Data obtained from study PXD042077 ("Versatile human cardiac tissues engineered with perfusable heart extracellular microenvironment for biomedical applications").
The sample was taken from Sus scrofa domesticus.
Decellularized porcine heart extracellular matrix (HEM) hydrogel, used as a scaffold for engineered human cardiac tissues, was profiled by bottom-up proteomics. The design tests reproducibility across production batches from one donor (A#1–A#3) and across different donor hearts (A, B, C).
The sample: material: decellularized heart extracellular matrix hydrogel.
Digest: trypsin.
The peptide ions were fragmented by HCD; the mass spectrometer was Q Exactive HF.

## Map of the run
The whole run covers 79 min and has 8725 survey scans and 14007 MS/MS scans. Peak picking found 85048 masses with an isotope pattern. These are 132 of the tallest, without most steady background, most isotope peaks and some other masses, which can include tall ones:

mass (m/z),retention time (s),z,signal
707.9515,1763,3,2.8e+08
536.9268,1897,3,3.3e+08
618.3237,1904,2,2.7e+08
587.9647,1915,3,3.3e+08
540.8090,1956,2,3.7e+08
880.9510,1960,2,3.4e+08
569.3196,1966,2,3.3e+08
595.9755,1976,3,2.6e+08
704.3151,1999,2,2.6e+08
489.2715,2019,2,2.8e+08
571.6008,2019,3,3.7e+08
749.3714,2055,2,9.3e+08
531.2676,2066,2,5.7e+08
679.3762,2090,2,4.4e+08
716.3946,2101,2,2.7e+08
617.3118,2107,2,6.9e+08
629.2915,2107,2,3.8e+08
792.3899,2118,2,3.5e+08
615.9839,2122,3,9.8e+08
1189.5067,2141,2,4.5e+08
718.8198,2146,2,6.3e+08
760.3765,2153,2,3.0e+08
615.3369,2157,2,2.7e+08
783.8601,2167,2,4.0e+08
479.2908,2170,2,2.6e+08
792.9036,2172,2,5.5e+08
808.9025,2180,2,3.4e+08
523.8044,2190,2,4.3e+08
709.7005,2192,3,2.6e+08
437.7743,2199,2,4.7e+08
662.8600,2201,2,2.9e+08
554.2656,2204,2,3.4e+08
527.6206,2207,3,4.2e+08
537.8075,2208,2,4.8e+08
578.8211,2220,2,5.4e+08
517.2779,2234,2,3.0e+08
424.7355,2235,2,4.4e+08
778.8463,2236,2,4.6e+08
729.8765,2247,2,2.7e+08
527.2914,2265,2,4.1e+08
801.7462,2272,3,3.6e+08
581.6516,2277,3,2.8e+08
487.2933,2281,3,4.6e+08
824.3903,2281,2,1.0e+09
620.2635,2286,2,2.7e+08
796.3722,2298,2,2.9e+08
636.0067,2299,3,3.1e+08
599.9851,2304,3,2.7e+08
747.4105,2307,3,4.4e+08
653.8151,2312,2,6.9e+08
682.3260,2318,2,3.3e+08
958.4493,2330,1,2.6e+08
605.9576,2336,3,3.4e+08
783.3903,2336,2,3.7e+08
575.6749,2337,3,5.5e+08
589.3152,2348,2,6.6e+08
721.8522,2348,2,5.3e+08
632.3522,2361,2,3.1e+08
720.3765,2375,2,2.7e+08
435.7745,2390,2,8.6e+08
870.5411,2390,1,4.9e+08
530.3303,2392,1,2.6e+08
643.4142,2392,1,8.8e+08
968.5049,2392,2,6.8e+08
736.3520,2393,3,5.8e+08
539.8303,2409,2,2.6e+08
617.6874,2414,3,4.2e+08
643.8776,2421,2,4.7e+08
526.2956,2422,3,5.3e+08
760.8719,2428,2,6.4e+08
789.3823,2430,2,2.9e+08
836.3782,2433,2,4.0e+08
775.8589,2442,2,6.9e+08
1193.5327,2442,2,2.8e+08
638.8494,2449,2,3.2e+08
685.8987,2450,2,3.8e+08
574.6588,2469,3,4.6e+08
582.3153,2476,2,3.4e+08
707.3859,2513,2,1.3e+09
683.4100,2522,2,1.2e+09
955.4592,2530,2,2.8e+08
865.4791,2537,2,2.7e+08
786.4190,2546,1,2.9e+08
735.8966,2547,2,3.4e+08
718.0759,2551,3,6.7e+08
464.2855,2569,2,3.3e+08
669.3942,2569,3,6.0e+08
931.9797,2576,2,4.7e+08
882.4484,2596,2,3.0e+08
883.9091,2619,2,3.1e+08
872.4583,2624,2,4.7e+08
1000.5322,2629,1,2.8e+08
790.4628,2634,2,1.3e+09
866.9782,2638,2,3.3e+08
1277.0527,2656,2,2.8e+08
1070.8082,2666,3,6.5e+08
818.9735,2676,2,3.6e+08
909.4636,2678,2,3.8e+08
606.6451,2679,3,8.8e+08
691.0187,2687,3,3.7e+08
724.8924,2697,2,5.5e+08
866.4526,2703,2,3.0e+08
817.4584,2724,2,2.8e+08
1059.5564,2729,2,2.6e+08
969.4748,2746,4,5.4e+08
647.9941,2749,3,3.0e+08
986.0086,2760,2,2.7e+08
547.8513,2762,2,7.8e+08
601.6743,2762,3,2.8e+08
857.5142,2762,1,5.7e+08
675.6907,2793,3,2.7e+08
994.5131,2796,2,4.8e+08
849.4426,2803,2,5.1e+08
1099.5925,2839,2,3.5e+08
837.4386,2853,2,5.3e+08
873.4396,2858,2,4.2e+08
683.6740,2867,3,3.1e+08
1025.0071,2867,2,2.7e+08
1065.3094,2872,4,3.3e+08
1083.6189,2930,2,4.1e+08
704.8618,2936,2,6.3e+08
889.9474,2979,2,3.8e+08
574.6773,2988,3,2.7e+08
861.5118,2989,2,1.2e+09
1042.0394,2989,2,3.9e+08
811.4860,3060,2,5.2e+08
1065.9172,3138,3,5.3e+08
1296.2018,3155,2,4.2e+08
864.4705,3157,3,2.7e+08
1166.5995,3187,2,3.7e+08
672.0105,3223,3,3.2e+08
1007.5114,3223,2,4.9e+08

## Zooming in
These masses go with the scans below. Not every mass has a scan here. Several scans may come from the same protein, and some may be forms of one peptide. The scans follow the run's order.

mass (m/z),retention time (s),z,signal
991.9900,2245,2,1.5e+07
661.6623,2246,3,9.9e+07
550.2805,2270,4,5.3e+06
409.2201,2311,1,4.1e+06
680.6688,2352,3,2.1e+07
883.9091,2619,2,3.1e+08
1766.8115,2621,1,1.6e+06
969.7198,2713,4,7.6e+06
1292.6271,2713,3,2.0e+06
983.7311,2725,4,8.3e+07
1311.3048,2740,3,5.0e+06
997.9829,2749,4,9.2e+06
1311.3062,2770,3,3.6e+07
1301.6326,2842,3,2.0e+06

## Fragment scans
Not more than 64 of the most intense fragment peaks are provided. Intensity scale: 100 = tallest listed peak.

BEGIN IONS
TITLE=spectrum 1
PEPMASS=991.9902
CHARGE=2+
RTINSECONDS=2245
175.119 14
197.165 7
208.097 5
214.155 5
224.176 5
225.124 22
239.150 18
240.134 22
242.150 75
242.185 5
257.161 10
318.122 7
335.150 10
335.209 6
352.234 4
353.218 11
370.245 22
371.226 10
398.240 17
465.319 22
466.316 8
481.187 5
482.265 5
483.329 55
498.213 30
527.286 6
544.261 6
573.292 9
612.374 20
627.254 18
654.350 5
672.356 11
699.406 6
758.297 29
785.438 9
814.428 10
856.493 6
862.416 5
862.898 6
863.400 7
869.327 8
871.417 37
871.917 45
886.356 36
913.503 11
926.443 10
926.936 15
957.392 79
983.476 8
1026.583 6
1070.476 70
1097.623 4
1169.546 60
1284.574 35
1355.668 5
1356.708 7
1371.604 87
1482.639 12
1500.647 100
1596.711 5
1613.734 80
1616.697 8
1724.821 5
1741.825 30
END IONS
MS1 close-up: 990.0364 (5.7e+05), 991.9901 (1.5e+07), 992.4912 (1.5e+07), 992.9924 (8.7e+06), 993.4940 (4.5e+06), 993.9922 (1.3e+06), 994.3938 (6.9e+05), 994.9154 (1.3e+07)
What each peak is: 175.119 = y1 +R, 335.150 = y2 +C(cam), 498.213 = y3 +Y, 627.254 = y4 +E, 758.297 = y5 +M, 886.356 = y6 +Q, 957.392 = y7 +A, 1070.476 = y8 +L, 1169.546 = y9 +V, 1284.574 = y10 +D, 1371.604 = y11 +S, 1500.647 = y12 +E, 1613.734 = y13 +L, 1741.825 = y14 +K, 871.417 = y14^2, 242.150 = b2 +IQ, 370.245 = b3 +K, 483.329 = b4 +L, 612.374 = b5 +E, 699.406 = b6 +S, 814.428 = b7 +D, 913.503 = b8 +V, 1026.583 = b9 +L, 1097.623 = b10 +A, 1356.708 = b12 +QM, 318.122 = y2-17, 481.187 = y3-17, 869.327 = y6-17, 1482.639 = y12-18, 1596.711 = y13-17, 862.416 = y14-18^2, 862.898 = y14-17^2, 926.443 = y15-18^2, 926.936 = y15-17^2, 225.124 = b2-17, 352.234 = b3-18, 353.218 = b3-17, 465.319 = b4-18, 214.155 = a2, 983.476 = precursor-17^2, 242.185 = int. KL, 257.161 = int. QK, 371.226 = int. KLE, 863.400 = y14-17^2 13C, 871.917 = y14^2 13C
Proposed peptides:
#1 IQKLESDVLAQMEYC(cam)R (prob. 99%)
From: Fibrinogen beta chain (A0A480TMT6)

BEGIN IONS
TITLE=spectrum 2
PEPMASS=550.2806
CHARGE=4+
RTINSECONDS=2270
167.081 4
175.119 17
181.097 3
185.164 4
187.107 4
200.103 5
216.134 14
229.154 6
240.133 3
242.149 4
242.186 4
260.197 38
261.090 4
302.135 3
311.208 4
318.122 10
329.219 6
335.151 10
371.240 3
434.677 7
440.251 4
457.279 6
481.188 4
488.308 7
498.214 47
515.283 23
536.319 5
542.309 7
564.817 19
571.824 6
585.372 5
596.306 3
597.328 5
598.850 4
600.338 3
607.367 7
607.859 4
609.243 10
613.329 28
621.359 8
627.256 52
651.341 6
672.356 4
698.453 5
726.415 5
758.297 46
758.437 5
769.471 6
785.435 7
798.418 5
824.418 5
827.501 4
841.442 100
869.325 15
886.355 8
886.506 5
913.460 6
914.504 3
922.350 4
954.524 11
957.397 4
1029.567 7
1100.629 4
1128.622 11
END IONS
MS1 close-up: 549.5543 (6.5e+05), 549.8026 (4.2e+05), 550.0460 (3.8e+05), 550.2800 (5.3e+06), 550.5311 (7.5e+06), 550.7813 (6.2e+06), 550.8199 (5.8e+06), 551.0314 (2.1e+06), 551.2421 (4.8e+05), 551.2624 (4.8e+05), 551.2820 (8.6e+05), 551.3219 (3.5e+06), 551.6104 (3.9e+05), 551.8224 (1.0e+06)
Against scan 1, the neutral mass is about 215.13 Da heavier. Recurring here: scan 1's y1, y2, y3, y4, y5, y6 and y7. Shifted by that mass: that scan's b2 to 457.279 (b4 here), b3 to 585.372 (b5 here), b4 to 698.453 (b6 here), b5 to 827.501 (b7 here), b7 to 1029.567 (b9 here).
What each peak is: 175.119 = y1 +R, 335.151 = y2 +C(cam), 498.214 = y3 +Y, 627.256 = y4 +E, 758.297 = y5 +M, 886.355 = y6 +Q, 957.397 = y7 +A, 216.134 = b2 +SK, 329.219 = b3 +I, 457.279 = b4 +Q, 585.372 = b5 +K, 698.453 = b6 +L, 827.501 = b7 +E, 1029.567 = b9 +SD, 515.283 = b9^2, 1128.622 = b10 +V, 564.817 = b10^2, 621.359 = b11^2 +L, 318.122 = y2-17, 481.188 = y3-17, 609.243 = y4-18, 869.325 = y6-17, 434.677 = y6-18^2, 311.208 = b3-18, 440.251 = b4-17, 1100.629 = a10, 200.103 = int. AQ, 242.149 = int. IQ, 242.186 = int. KI, 261.090 = int. ME, 302.135 = int. SDV
Proposed peptides:
#1 SKIQKLESDVLAQMEYC(cam)R (prob. 99%)
From: Fibrinogen beta chain (A0A480TMT6)

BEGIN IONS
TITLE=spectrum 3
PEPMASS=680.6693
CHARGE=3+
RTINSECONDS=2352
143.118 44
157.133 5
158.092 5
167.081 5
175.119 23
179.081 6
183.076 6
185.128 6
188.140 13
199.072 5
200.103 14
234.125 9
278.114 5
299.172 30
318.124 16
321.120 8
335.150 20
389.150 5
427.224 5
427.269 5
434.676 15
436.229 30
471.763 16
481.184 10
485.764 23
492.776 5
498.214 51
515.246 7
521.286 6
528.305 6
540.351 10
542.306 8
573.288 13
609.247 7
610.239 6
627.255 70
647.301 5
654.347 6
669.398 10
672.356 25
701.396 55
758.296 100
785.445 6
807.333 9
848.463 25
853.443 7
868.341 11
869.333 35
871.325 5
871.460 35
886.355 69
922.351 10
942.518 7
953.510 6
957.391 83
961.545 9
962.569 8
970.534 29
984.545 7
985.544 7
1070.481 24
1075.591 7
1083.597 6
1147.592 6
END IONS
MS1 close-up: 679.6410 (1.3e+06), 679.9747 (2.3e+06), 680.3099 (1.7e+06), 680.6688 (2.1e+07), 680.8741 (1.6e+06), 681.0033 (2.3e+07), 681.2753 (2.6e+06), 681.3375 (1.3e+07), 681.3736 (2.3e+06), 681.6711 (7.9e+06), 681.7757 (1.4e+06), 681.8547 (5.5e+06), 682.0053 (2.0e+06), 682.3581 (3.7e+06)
Against scan 1, the neutral mass is about 57.02 Da heavier. The peaks in common include scan 1's y1, y2, y3, y4, y5, y6, y7 and y8. Shifted by that mass: that scan's b2 to 299.172, b3 to 427.269, b4 to 540.351, b5 to 669.398, b7 to 871.460.
What each peak is: 175.119 = y1 +R, 335.150 = y2 +C(cam), 498.214 = y3 +Y, 627.255 = y4 +E, 758.296 = y5 +M, 886.355 = y6 +Q, 957.391 = y7 +A, 1070.481 = y8 +L, 299.172 = b2 +(cam)-IQ, 427.269 = b3 +K, 540.351 = b4 +L, 669.398 = b5 +E, 871.460 = b7 +SD, 436.229 = b7^2, 485.764 = b8^2 +V, 1083.597 = b9 +L, 542.306 = b9^2, 158.092 = y1-17, 318.124 = y2-17, 481.184 = y3-17, 609.247 = y4-18, 868.341 = y6-18, 869.333 = y6-17, 434.676 = y6-18^2, 427.224 = b7-18^2, 143.118 = a1, 157.133 = int. LA-28, 185.128 = int. LA, 200.103 = int. AQ, 389.150 = int. QME
Proposed peptides:
#1 (cam)-IQKLESDVLAQMEYC(cam)R (prob. 65%)
From: Fibrinogen beta chain (A0A480TMT6), if the peptide is right

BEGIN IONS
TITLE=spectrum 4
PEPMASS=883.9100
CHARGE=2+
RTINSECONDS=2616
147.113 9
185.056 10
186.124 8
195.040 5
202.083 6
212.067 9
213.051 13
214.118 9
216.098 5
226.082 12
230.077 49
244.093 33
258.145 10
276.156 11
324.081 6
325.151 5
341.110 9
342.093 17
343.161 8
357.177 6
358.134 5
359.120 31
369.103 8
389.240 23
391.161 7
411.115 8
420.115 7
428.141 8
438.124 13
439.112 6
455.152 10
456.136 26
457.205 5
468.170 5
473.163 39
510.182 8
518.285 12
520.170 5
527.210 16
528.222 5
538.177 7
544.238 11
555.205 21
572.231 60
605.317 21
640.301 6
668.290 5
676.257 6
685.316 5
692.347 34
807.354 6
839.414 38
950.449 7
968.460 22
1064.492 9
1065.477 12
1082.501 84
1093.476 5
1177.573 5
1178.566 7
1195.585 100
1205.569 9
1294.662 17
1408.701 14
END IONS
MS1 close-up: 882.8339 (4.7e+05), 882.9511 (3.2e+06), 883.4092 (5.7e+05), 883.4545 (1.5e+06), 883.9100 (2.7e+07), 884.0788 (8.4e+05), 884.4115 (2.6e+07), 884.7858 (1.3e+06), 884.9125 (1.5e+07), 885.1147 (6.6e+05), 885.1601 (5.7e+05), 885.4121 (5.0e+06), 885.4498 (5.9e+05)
What each peak is: 147.113 = y1 +K, 276.156 = y2 +E, 389.240 = y3 +L, 518.285 = y4 +E, 605.317 = y5 +S, 692.347 = y6 +S, 839.414 = y7 +F, 968.460 = y8 +E, 1082.501 = y9 +N, 1195.585 = y10 +I, 1294.662 = y11 +V, 1408.701 = y12 +N, 230.077 = b2 +DN, 359.120 = b3 +E, 473.163 = b4 +N, 572.231 = b5 +V, 685.316 = b6 +I, 258.145 = y2-18, 950.449 = y8-18, 1064.492 = y9-18, 1065.477 = y9-17, 1177.573 = y10-18, 1178.566 = y10-17, 212.067 = b2-18, 213.051 = b2-17, 341.110 = b3-18, 342.093 = b3-17, 455.152 = b4-18, 456.136 = b4-17, 555.205 = b5-17, 668.290 = b6-17, 202.083 = a2, 544.238 = a5, 186.124 = int. NV-28, 214.118 = int. NV, 216.098 = int. NE-28, 226.082 = int. NE-18, 244.093 = int. NE, 325.151 = int. ENV-18, 343.161 = int. ENV, 357.177 = int. INE, 358.134 = int. NEN, 391.161 = int. NEF, 457.205 = int. NENV
Proposed peptides:
#1 DNENVINEFSSELEK (prob. 99%)
From: Fibrinogen beta chain (A0A480TMT6)

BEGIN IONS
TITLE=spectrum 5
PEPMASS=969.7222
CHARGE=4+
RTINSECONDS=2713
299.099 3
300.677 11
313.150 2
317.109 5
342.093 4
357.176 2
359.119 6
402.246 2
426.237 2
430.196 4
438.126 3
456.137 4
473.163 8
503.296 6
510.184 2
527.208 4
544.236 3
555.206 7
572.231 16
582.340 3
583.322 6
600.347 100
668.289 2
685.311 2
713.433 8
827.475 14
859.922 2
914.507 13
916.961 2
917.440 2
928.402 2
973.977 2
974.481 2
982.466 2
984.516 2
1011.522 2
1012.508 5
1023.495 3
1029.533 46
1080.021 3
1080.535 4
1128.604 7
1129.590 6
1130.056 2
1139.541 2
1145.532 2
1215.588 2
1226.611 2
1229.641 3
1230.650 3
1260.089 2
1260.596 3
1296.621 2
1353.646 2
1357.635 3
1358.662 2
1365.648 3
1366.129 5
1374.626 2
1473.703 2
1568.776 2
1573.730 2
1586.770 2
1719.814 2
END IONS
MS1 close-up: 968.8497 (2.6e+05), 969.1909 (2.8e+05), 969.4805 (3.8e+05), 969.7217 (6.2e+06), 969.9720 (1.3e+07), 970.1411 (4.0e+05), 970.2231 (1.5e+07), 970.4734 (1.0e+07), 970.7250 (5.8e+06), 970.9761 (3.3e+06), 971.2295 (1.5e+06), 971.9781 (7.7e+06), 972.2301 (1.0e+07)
Against scan 4, this peptide measures about 2109.05 Da heavier. Shared peaks include that scan's b3, b4, b5 and b6.
What each peak is: 402.246 = y3 +NLR, 503.296 = y4 +T, 600.347 = y5 +P, 300.677 = y5^2, 713.433 = y6 +I, 827.475 = y7 +N, 914.507 = y8 +S, 1029.533 = y9 +N(deam), 1128.604 = y10 +V, 1229.641 = y11 +T, 359.119 = b3 +DNE, 473.163 = b4 +N, 572.231 = b5 +V, 685.311 = b6 +I, 928.402 = b8 +NE, 1145.532 = b19^2, 1374.626 = b23^2, 582.340 = y5-18, 583.322 = y5-17, 1011.522 = y9-18, 1012.508 = y9-17, 342.093 = b3-17, 456.137 = b4-17, 555.206 = b5-17, 668.289 = b6-17, 1366.129 = b23-17^2, 544.236 = a5, 299.099 = int. N(deam)SN-18, 313.150 = int. PTN, 317.109 = int. N(deam)SN, 357.176 = int. INE, 426.237 = int. NIPT, 430.196 = int. N(deam)SNI, 1230.650 = y11 13C
Proposed peptides:
#1 DNENVINEFSSELEKHQLYIDETVN(deam)SNIPTNLR (prob. 99%)
From: Fibrinogen beta chain (A0A480TMT6)

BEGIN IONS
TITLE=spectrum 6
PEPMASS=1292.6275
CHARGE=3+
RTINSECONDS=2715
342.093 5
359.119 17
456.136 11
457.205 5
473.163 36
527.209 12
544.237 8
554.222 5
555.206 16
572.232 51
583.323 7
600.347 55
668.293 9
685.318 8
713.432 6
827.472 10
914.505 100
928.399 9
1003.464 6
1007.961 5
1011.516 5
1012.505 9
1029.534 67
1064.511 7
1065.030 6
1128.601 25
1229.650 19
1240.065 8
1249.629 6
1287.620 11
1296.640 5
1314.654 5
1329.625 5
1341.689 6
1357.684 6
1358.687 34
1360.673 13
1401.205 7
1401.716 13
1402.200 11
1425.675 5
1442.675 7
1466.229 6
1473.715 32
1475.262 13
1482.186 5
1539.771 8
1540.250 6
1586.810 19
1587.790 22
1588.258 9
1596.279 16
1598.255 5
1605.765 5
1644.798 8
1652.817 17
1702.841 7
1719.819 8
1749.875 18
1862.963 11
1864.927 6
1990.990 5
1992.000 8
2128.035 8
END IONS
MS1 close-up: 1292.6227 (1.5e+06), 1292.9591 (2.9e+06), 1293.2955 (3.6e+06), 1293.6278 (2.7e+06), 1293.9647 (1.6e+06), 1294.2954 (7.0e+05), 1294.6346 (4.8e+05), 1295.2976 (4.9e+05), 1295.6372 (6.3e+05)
The same neutral mass as scan 5, at another charge and at about the same time. The peaks in common include that scan's b8, y5, y6, y7, y8, y9, y10 and y11.
What each peak is: 600.347 = y5, 713.432 = y6 +I, 827.472 = y7 +N, 914.505 = y8 +S, 1029.534 = y9 +N(deam), 1128.601 = y10 +V, 1229.650 = y11 +T, 1358.687 = y12 +E, 1473.715 = y13 +D, 1586.810 = y14 +I, 1749.875 = y15 +Y, 1862.963 = y16 +L, 1990.990 = y17 +Q, 1357.684 = y23^2, 1401.205 = y24^2 +S, 1596.279 = y27^2 +NEF, 1652.817 = y28^2 +I, 359.119 = b3 +DNE, 473.163 = b4 +N, 572.232 = b5 +V, 685.318 = b6 +I, 928.399 = b8 +NE, 583.323 = y5-17, 1011.516 = y9-18, 1012.505 = y9-17, 1466.229 = y25-17^2, 342.093 = b3-17, 456.136 = b4-17, 554.222 = b5-18, 555.206 = b5-17, 668.293 = b6-17, 544.237 = a5, 457.205 = int. NENV, 1401.716 = y24^2 13C, 1992.000 = y17 13C
Proposed peptides:
#1 DNENVINEFSSELEKHQLYIDETVN(deam)SNIPTNLR (prob. 99%)
From: Fibrinogen beta chain (A0A480TMT6)

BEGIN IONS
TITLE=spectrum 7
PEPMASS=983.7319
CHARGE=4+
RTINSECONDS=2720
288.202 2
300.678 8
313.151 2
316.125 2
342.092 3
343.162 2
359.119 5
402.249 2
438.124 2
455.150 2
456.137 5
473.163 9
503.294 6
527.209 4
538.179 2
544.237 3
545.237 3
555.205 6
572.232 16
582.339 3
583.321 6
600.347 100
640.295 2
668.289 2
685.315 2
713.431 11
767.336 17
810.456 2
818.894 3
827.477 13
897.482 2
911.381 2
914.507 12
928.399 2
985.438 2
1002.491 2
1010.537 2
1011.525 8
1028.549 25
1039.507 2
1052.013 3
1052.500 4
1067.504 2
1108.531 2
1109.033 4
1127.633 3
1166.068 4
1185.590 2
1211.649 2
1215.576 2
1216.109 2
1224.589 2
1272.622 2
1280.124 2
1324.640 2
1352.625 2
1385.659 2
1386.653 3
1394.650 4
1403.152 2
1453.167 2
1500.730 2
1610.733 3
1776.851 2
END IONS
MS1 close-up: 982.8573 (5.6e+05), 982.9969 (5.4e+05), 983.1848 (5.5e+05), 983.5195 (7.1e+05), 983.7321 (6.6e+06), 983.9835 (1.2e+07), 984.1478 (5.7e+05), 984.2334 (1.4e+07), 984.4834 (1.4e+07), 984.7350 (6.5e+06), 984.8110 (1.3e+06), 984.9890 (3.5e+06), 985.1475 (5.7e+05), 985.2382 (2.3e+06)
What each peak is: 288.202 = y2 +LR, 402.249 = y3 +N, 503.294 = y4 +T, 600.347 = y5 +P, 300.678 = y5^2, 713.431 = y6 +I, 827.477 = y7 +N, 914.507 = y8 +S, 1028.549 = y9 +N, 359.119 = b3 +DNE, 473.163 = b4 +N, 572.232 = b5 +V, 685.315 = b6 +I, 928.399 = b8 +NE, 1352.625 = b22^2, 1403.152 = b23^2 +T, 1215.576 = b31^3, 582.339 = y5-18, 583.321 = y5-17, 897.482 = y8-17, 1010.537 = y9-18, 1011.525 = y9-17, 1211.649 = y11-17, 342.092 = b3-17, 455.150 = b4-18, 456.137 = b4-17, 555.205 = b5-17, 668.289 = b6-17, 911.381 = b8-17, 544.237 = a5, 313.151 = int. PTN, 316.125 = int. NSN, 343.162 = int. ENV
Proposed peptides:
#1 DNENVINEFSSELEKH(cam)QLYIDETVNSNIPTNLR (prob. 25%)
From: Fibrinogen beta chain (A0A480TMT6), if the peptide is right

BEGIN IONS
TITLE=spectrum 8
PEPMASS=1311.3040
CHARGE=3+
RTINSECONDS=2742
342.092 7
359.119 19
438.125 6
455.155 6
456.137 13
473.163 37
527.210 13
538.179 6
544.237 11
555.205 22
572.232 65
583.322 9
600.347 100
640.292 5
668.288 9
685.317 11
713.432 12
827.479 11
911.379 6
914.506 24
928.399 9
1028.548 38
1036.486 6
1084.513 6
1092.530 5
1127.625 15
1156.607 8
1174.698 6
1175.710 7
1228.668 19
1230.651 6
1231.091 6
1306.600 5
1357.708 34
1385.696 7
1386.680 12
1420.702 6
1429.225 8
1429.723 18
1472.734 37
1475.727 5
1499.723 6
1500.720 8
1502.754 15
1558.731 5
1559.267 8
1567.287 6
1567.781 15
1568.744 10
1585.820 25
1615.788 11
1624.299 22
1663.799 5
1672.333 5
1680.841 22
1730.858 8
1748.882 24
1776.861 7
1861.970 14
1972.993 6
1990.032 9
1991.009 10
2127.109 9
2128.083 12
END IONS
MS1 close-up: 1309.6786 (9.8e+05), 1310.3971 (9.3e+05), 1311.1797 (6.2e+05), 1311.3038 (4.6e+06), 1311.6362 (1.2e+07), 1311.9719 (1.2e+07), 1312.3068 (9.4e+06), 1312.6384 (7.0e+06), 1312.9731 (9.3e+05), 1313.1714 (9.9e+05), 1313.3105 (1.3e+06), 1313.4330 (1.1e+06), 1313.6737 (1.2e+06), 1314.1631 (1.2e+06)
Relative to scan 6, this peptide measures about 56.03 Da heavier. Shared peaks include that scan's b4, b5, b6, b8, y5, y6, y7 and y8. Shifted by that mass, divided by the ion's charge: scan 6's y23^2 to 1385.696, y24^2 to 1429.225, y27^2 to 1624.299, y28^2 to 1680.841.
What each peak is: 600.347 = y5, 713.432 = y6 +I, 827.479 = y7 +N, 914.506 = y8 +S, 1028.548 = y9 +N, 1127.625 = y10 +V, 1228.668 = y11 +T, 1357.708 = y12 +E, 1472.734 = y13 +D, 1585.820 = y14 +I, 1748.882 = y15 +Y, 1861.970 = y16 +L, 1990.032 = y17 +Q, 1156.607 = y19^2 +KH(cam), 1385.696 = y23^2, 1429.225 = y24^2 +S, 1502.754 = y25^2 +F, 1567.287 = y26^2 +E, 1624.299 = y27^2 +N, 1680.841 = y28^2 +I, 359.119 = b3 +DNE, 473.163 = b4 +N, 572.232 = b5 +V, 685.317 = b6 +I, 928.399 = b8 +NE, 583.322 = y5-17, 1730.858 = y15-18, 1972.993 = y17-17, 1420.702 = y24-17^2, 1615.788 = y27-17^2, 1672.333 = y28-17^2, 342.092 = b3-17, 455.155 = b4-18, 456.137 = b4-17, 555.205 = b5-17, 668.288 = b6-17, 911.379 = b8-17, 544.237 = a5, 1429.723 = y24^2 13C, 1567.781 = y26^2 13C
Proposed peptides:
#1 DNENVINEFSSELEKH(cam)QLYIDETVNSNIPTNLR (prob. 55%)
#2 DNENVINEFSSELEK(cam)HQLYIDETVNSNIPTNLR (prob. 20%)
Same sequence; the site is what is uncertain.
From: Fibrinogen beta chain (A0A480TMT6), if the peptide is right

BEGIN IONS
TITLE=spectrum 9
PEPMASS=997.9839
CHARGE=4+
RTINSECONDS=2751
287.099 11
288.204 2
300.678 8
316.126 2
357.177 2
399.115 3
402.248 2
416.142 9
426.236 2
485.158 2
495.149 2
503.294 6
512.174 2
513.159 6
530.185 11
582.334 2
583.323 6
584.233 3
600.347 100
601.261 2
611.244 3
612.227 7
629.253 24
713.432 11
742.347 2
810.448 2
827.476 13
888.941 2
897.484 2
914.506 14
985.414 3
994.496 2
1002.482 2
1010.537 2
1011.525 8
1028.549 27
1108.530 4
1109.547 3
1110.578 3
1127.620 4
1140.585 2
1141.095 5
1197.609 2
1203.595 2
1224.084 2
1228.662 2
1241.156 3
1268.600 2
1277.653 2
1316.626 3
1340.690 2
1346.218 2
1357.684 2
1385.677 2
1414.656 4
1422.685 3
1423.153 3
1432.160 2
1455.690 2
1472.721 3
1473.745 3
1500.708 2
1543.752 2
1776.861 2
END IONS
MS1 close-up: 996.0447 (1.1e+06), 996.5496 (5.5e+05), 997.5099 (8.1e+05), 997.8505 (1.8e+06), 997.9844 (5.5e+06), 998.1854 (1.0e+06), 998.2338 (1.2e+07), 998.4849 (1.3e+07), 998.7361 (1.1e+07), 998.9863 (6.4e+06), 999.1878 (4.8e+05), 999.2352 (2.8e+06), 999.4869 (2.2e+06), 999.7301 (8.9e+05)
What each peak is: 288.204 = y2 +LR, 402.248 = y3 +N, 503.294 = y4 +T, 600.347 = y5 +P, 300.678 = y5^2, 713.432 = y6 +I, 827.476 = y7 +N, 914.506 = y8 +S, 1028.549 = y9 +N, 1127.620 = y10 +V, 1228.662 = y11 +T, 582.334 = y5-18, 583.323 = y5-17, 810.448 = y7-17, 897.484 = y8-17, 1010.537 = y9-18, 1011.525 = y9-17, 1340.690 = y12-17, 1423.153 = b23-17^2, 316.126 = int. NSN, 357.177 = int. INE, 426.236 = int. NIPT
Proposed peptides:
#1 DNENVINEFSSELEK(glut)HQLYIDETVNSNIPTNLR (prob. 35%)
From: Fibrinogen beta chain (A0A480TMT6), if the peptide is right

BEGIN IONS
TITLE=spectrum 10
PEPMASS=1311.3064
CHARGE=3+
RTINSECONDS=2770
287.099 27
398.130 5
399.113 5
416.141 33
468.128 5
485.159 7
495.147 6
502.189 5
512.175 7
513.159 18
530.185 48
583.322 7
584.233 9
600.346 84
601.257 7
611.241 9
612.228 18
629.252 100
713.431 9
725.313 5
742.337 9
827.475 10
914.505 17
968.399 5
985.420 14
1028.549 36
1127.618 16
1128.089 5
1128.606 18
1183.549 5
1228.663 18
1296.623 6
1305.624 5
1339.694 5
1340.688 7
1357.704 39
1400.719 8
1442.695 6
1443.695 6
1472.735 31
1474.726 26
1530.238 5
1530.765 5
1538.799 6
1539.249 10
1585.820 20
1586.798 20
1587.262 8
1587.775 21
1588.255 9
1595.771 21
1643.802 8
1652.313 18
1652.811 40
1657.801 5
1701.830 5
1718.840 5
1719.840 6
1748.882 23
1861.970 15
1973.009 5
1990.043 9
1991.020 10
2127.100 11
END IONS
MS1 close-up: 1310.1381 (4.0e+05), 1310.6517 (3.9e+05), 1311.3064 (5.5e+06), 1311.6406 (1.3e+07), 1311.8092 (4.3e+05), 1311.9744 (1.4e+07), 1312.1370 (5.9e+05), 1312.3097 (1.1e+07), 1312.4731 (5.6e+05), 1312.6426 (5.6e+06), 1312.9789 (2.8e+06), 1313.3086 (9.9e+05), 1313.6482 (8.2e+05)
What each peak is: 600.346 = y5, 713.431 = y6 +I, 827.475 = y7 +N, 914.505 = y8 +S, 1028.549 = y9 +N, 1127.618 = y10 +V, 1228.663 = y11 +T, 1357.704 = y12 +E, 1472.735 = y13 +D, 1585.820 = y14 +I, 1748.882 = y15 +Y, 1861.970 = y16 +L, 2127.100 = y18 +HQ, 1128.089 = y19^2 +K, 1400.719 = y24^2, 287.099 = b2 +(cam)-DN, 416.141 = b3 +E, 530.185 = b4 +N, 629.252 = b5 +V, 742.337 = b6 +I, 985.420 = b8 +NE, 583.322 = y5-17, 1339.694 = y12-18, 1340.688 = y12-17, 1973.009 = y17-17, 1587.262 = y27-17^2, 1643.802 = y28-17^2, 398.130 = b3-18, 399.113 = b3-17, 512.175 = b4-18, 513.159 = b4-17, 611.241 = b5-18, 612.228 = b5-17, 725.313 = b6-17, 968.399 = b8-17, 502.189 = a4, 601.257 = a5, 1305.624 = precursor-17^3, 1587.775 = y27-17^2 13C
Proposed peptides:
#1 (cam)-DNENVINEFSSELEKHQLYIDETVNSNIPTNLR (prob. 30%)
#2 D(cam)NENVINEFSSELEKHQLYIDETVNSNIPTNLR (prob. 20%)
Same sequence; the site is what is uncertain.
From: Fibrinogen beta chain (A0A480TMT6), if the peptide is right

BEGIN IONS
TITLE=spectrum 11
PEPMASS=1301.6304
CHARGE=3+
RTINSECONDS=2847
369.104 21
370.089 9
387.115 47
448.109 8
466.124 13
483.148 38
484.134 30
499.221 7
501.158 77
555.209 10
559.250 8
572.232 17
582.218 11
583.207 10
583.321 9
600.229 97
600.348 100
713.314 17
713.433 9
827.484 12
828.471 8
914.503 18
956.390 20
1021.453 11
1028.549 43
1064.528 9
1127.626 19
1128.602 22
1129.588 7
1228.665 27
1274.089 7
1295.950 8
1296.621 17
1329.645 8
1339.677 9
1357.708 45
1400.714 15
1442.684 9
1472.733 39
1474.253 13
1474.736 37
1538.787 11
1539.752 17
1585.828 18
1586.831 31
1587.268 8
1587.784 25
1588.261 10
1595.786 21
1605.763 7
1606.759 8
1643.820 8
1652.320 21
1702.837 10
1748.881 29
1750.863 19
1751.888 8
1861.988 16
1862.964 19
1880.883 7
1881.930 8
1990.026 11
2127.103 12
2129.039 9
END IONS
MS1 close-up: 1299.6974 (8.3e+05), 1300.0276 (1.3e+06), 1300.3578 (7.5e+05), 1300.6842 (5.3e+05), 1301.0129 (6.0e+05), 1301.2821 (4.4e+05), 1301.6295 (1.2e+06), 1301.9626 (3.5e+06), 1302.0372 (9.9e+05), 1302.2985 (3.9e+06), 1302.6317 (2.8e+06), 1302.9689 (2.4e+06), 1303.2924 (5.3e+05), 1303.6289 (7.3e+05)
Against scan 6, the neutral mass is about 27.01 Da heavier. Recurring here: that scan's y5, y6, y7 and y8.
What each peak is: 600.348 = y5, 713.433 = y6 +I, 827.484 = y7 +N, 914.503 = y8 +S, 1028.549 = y9 +N, 1127.626 = y10 +V, 1228.665 = y11 +T, 1357.708 = y12 +E, 1472.733 = y13 +D, 1585.828 = y14 +I, 1748.881 = y15 +Y, 1861.988 = y16 +L, 1990.026 = y17 +Q, 2127.103 = y18 +H, 1400.714 = y24^2, 1474.253 = y25^2 +F, 1538.787 = y26^2 +E, 1595.786 = y27^2 +N, 1652.320 = y28^2 +I, 387.115 = b3 +(fo)-DNE, 501.158 = b4 +N, 600.229 = b5 +V, 713.314 = b6 +I, 956.390 = b8 +NE, 1021.453 = b17^2, 583.321 = y5-17, 1339.677 = y12-18, 1587.268 = y27-17^2, 1643.820 = y28-17^2, 369.104 = b3-18, 370.089 = b3-17, 483.148 = b4-18, 484.134 = b4-17, 582.218 = b5-18, 583.207 = b5-17, 572.232 = a5, 1295.950 = precursor-17^3, 1586.831 = y14 13C
Proposed peptides:
#1 (fo)-DNENVINEFSSELEKHQLYIDETVNSNIPTNLR (prob. 60%)
From: Fibrinogen beta chain (A0A480TMT6), if the peptide is right

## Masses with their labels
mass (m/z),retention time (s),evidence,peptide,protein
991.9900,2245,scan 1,IQKLESDVLAQMEYC(cam)R,Fibrinogen beta chain (A0A480TMT6)
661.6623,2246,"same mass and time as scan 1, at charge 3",IQKLESDVLAQMEYC(cam)R,Fibrinogen beta chain (A0A480TMT6)
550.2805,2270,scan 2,SKIQKLESDVLAQMEYC(cam)R,Fibrinogen beta chain (A0A480TMT6)
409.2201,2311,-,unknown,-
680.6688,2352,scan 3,(cam)-IQKLESDVLAQMEYC(cam)R (uncertain),"Fibrinogen beta chain (A0A480TMT6), if the peptide is right"
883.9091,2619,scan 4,DNENVINEFSSELEK,Fibrinogen beta chain (A0A480TMT6)
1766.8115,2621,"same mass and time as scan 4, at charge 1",DNENVINEFSSELEK,Fibrinogen beta chain (A0A480TMT6)
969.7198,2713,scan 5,DNENVINEFSSELEKHQLYIDETVN(deam)SNIPTNLR,Fibrinogen beta chain (A0A480TMT6)
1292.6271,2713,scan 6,DNENVINEFSSELEKHQLYIDETVN(deam)SNIPTNLR,Fibrinogen beta chain (A0A480TMT6)
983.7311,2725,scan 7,DNENVINEFSSELEKH(cam)QLYIDETVNSNIPTNLR (only a guess),"Fibrinogen beta chain (A0A480TMT6), if the peptide is right"
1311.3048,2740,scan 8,DNENVINEFSSELEKH(cam)QLYIDETVNSNIPTNLR (uncertain),"Fibrinogen beta chain (A0A480TMT6), if the peptide is right"
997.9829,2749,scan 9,DNENVINEFSSELEK(glut)HQLYIDETVNSNIPTNLR (only a guess),"Fibrinogen beta chain (A0A480TMT6), if the peptide is right"
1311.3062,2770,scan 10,(cam)-DNENVINEFSSELEKHQLYIDETVNSNIPTNLR (only a guess),"Fibrinogen beta chain (A0A480TMT6), if the peptide is right"
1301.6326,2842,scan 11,(fo)-DNENVINEFSSELEKHQLYIDETVNSNIPTNLR (uncertain),"Fibrinogen beta chain (A0A480TMT6), if the peptide is right"

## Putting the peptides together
- Scans 1, 2, 4, 5 and 6: 4 peptides of Fibrinogen beta chain (A0A480TMT6). These scans cover residues 168-200 and 211-228 of its 495 residues. Scans 3, 7, 8, 9, 10 and 11 may belong here too.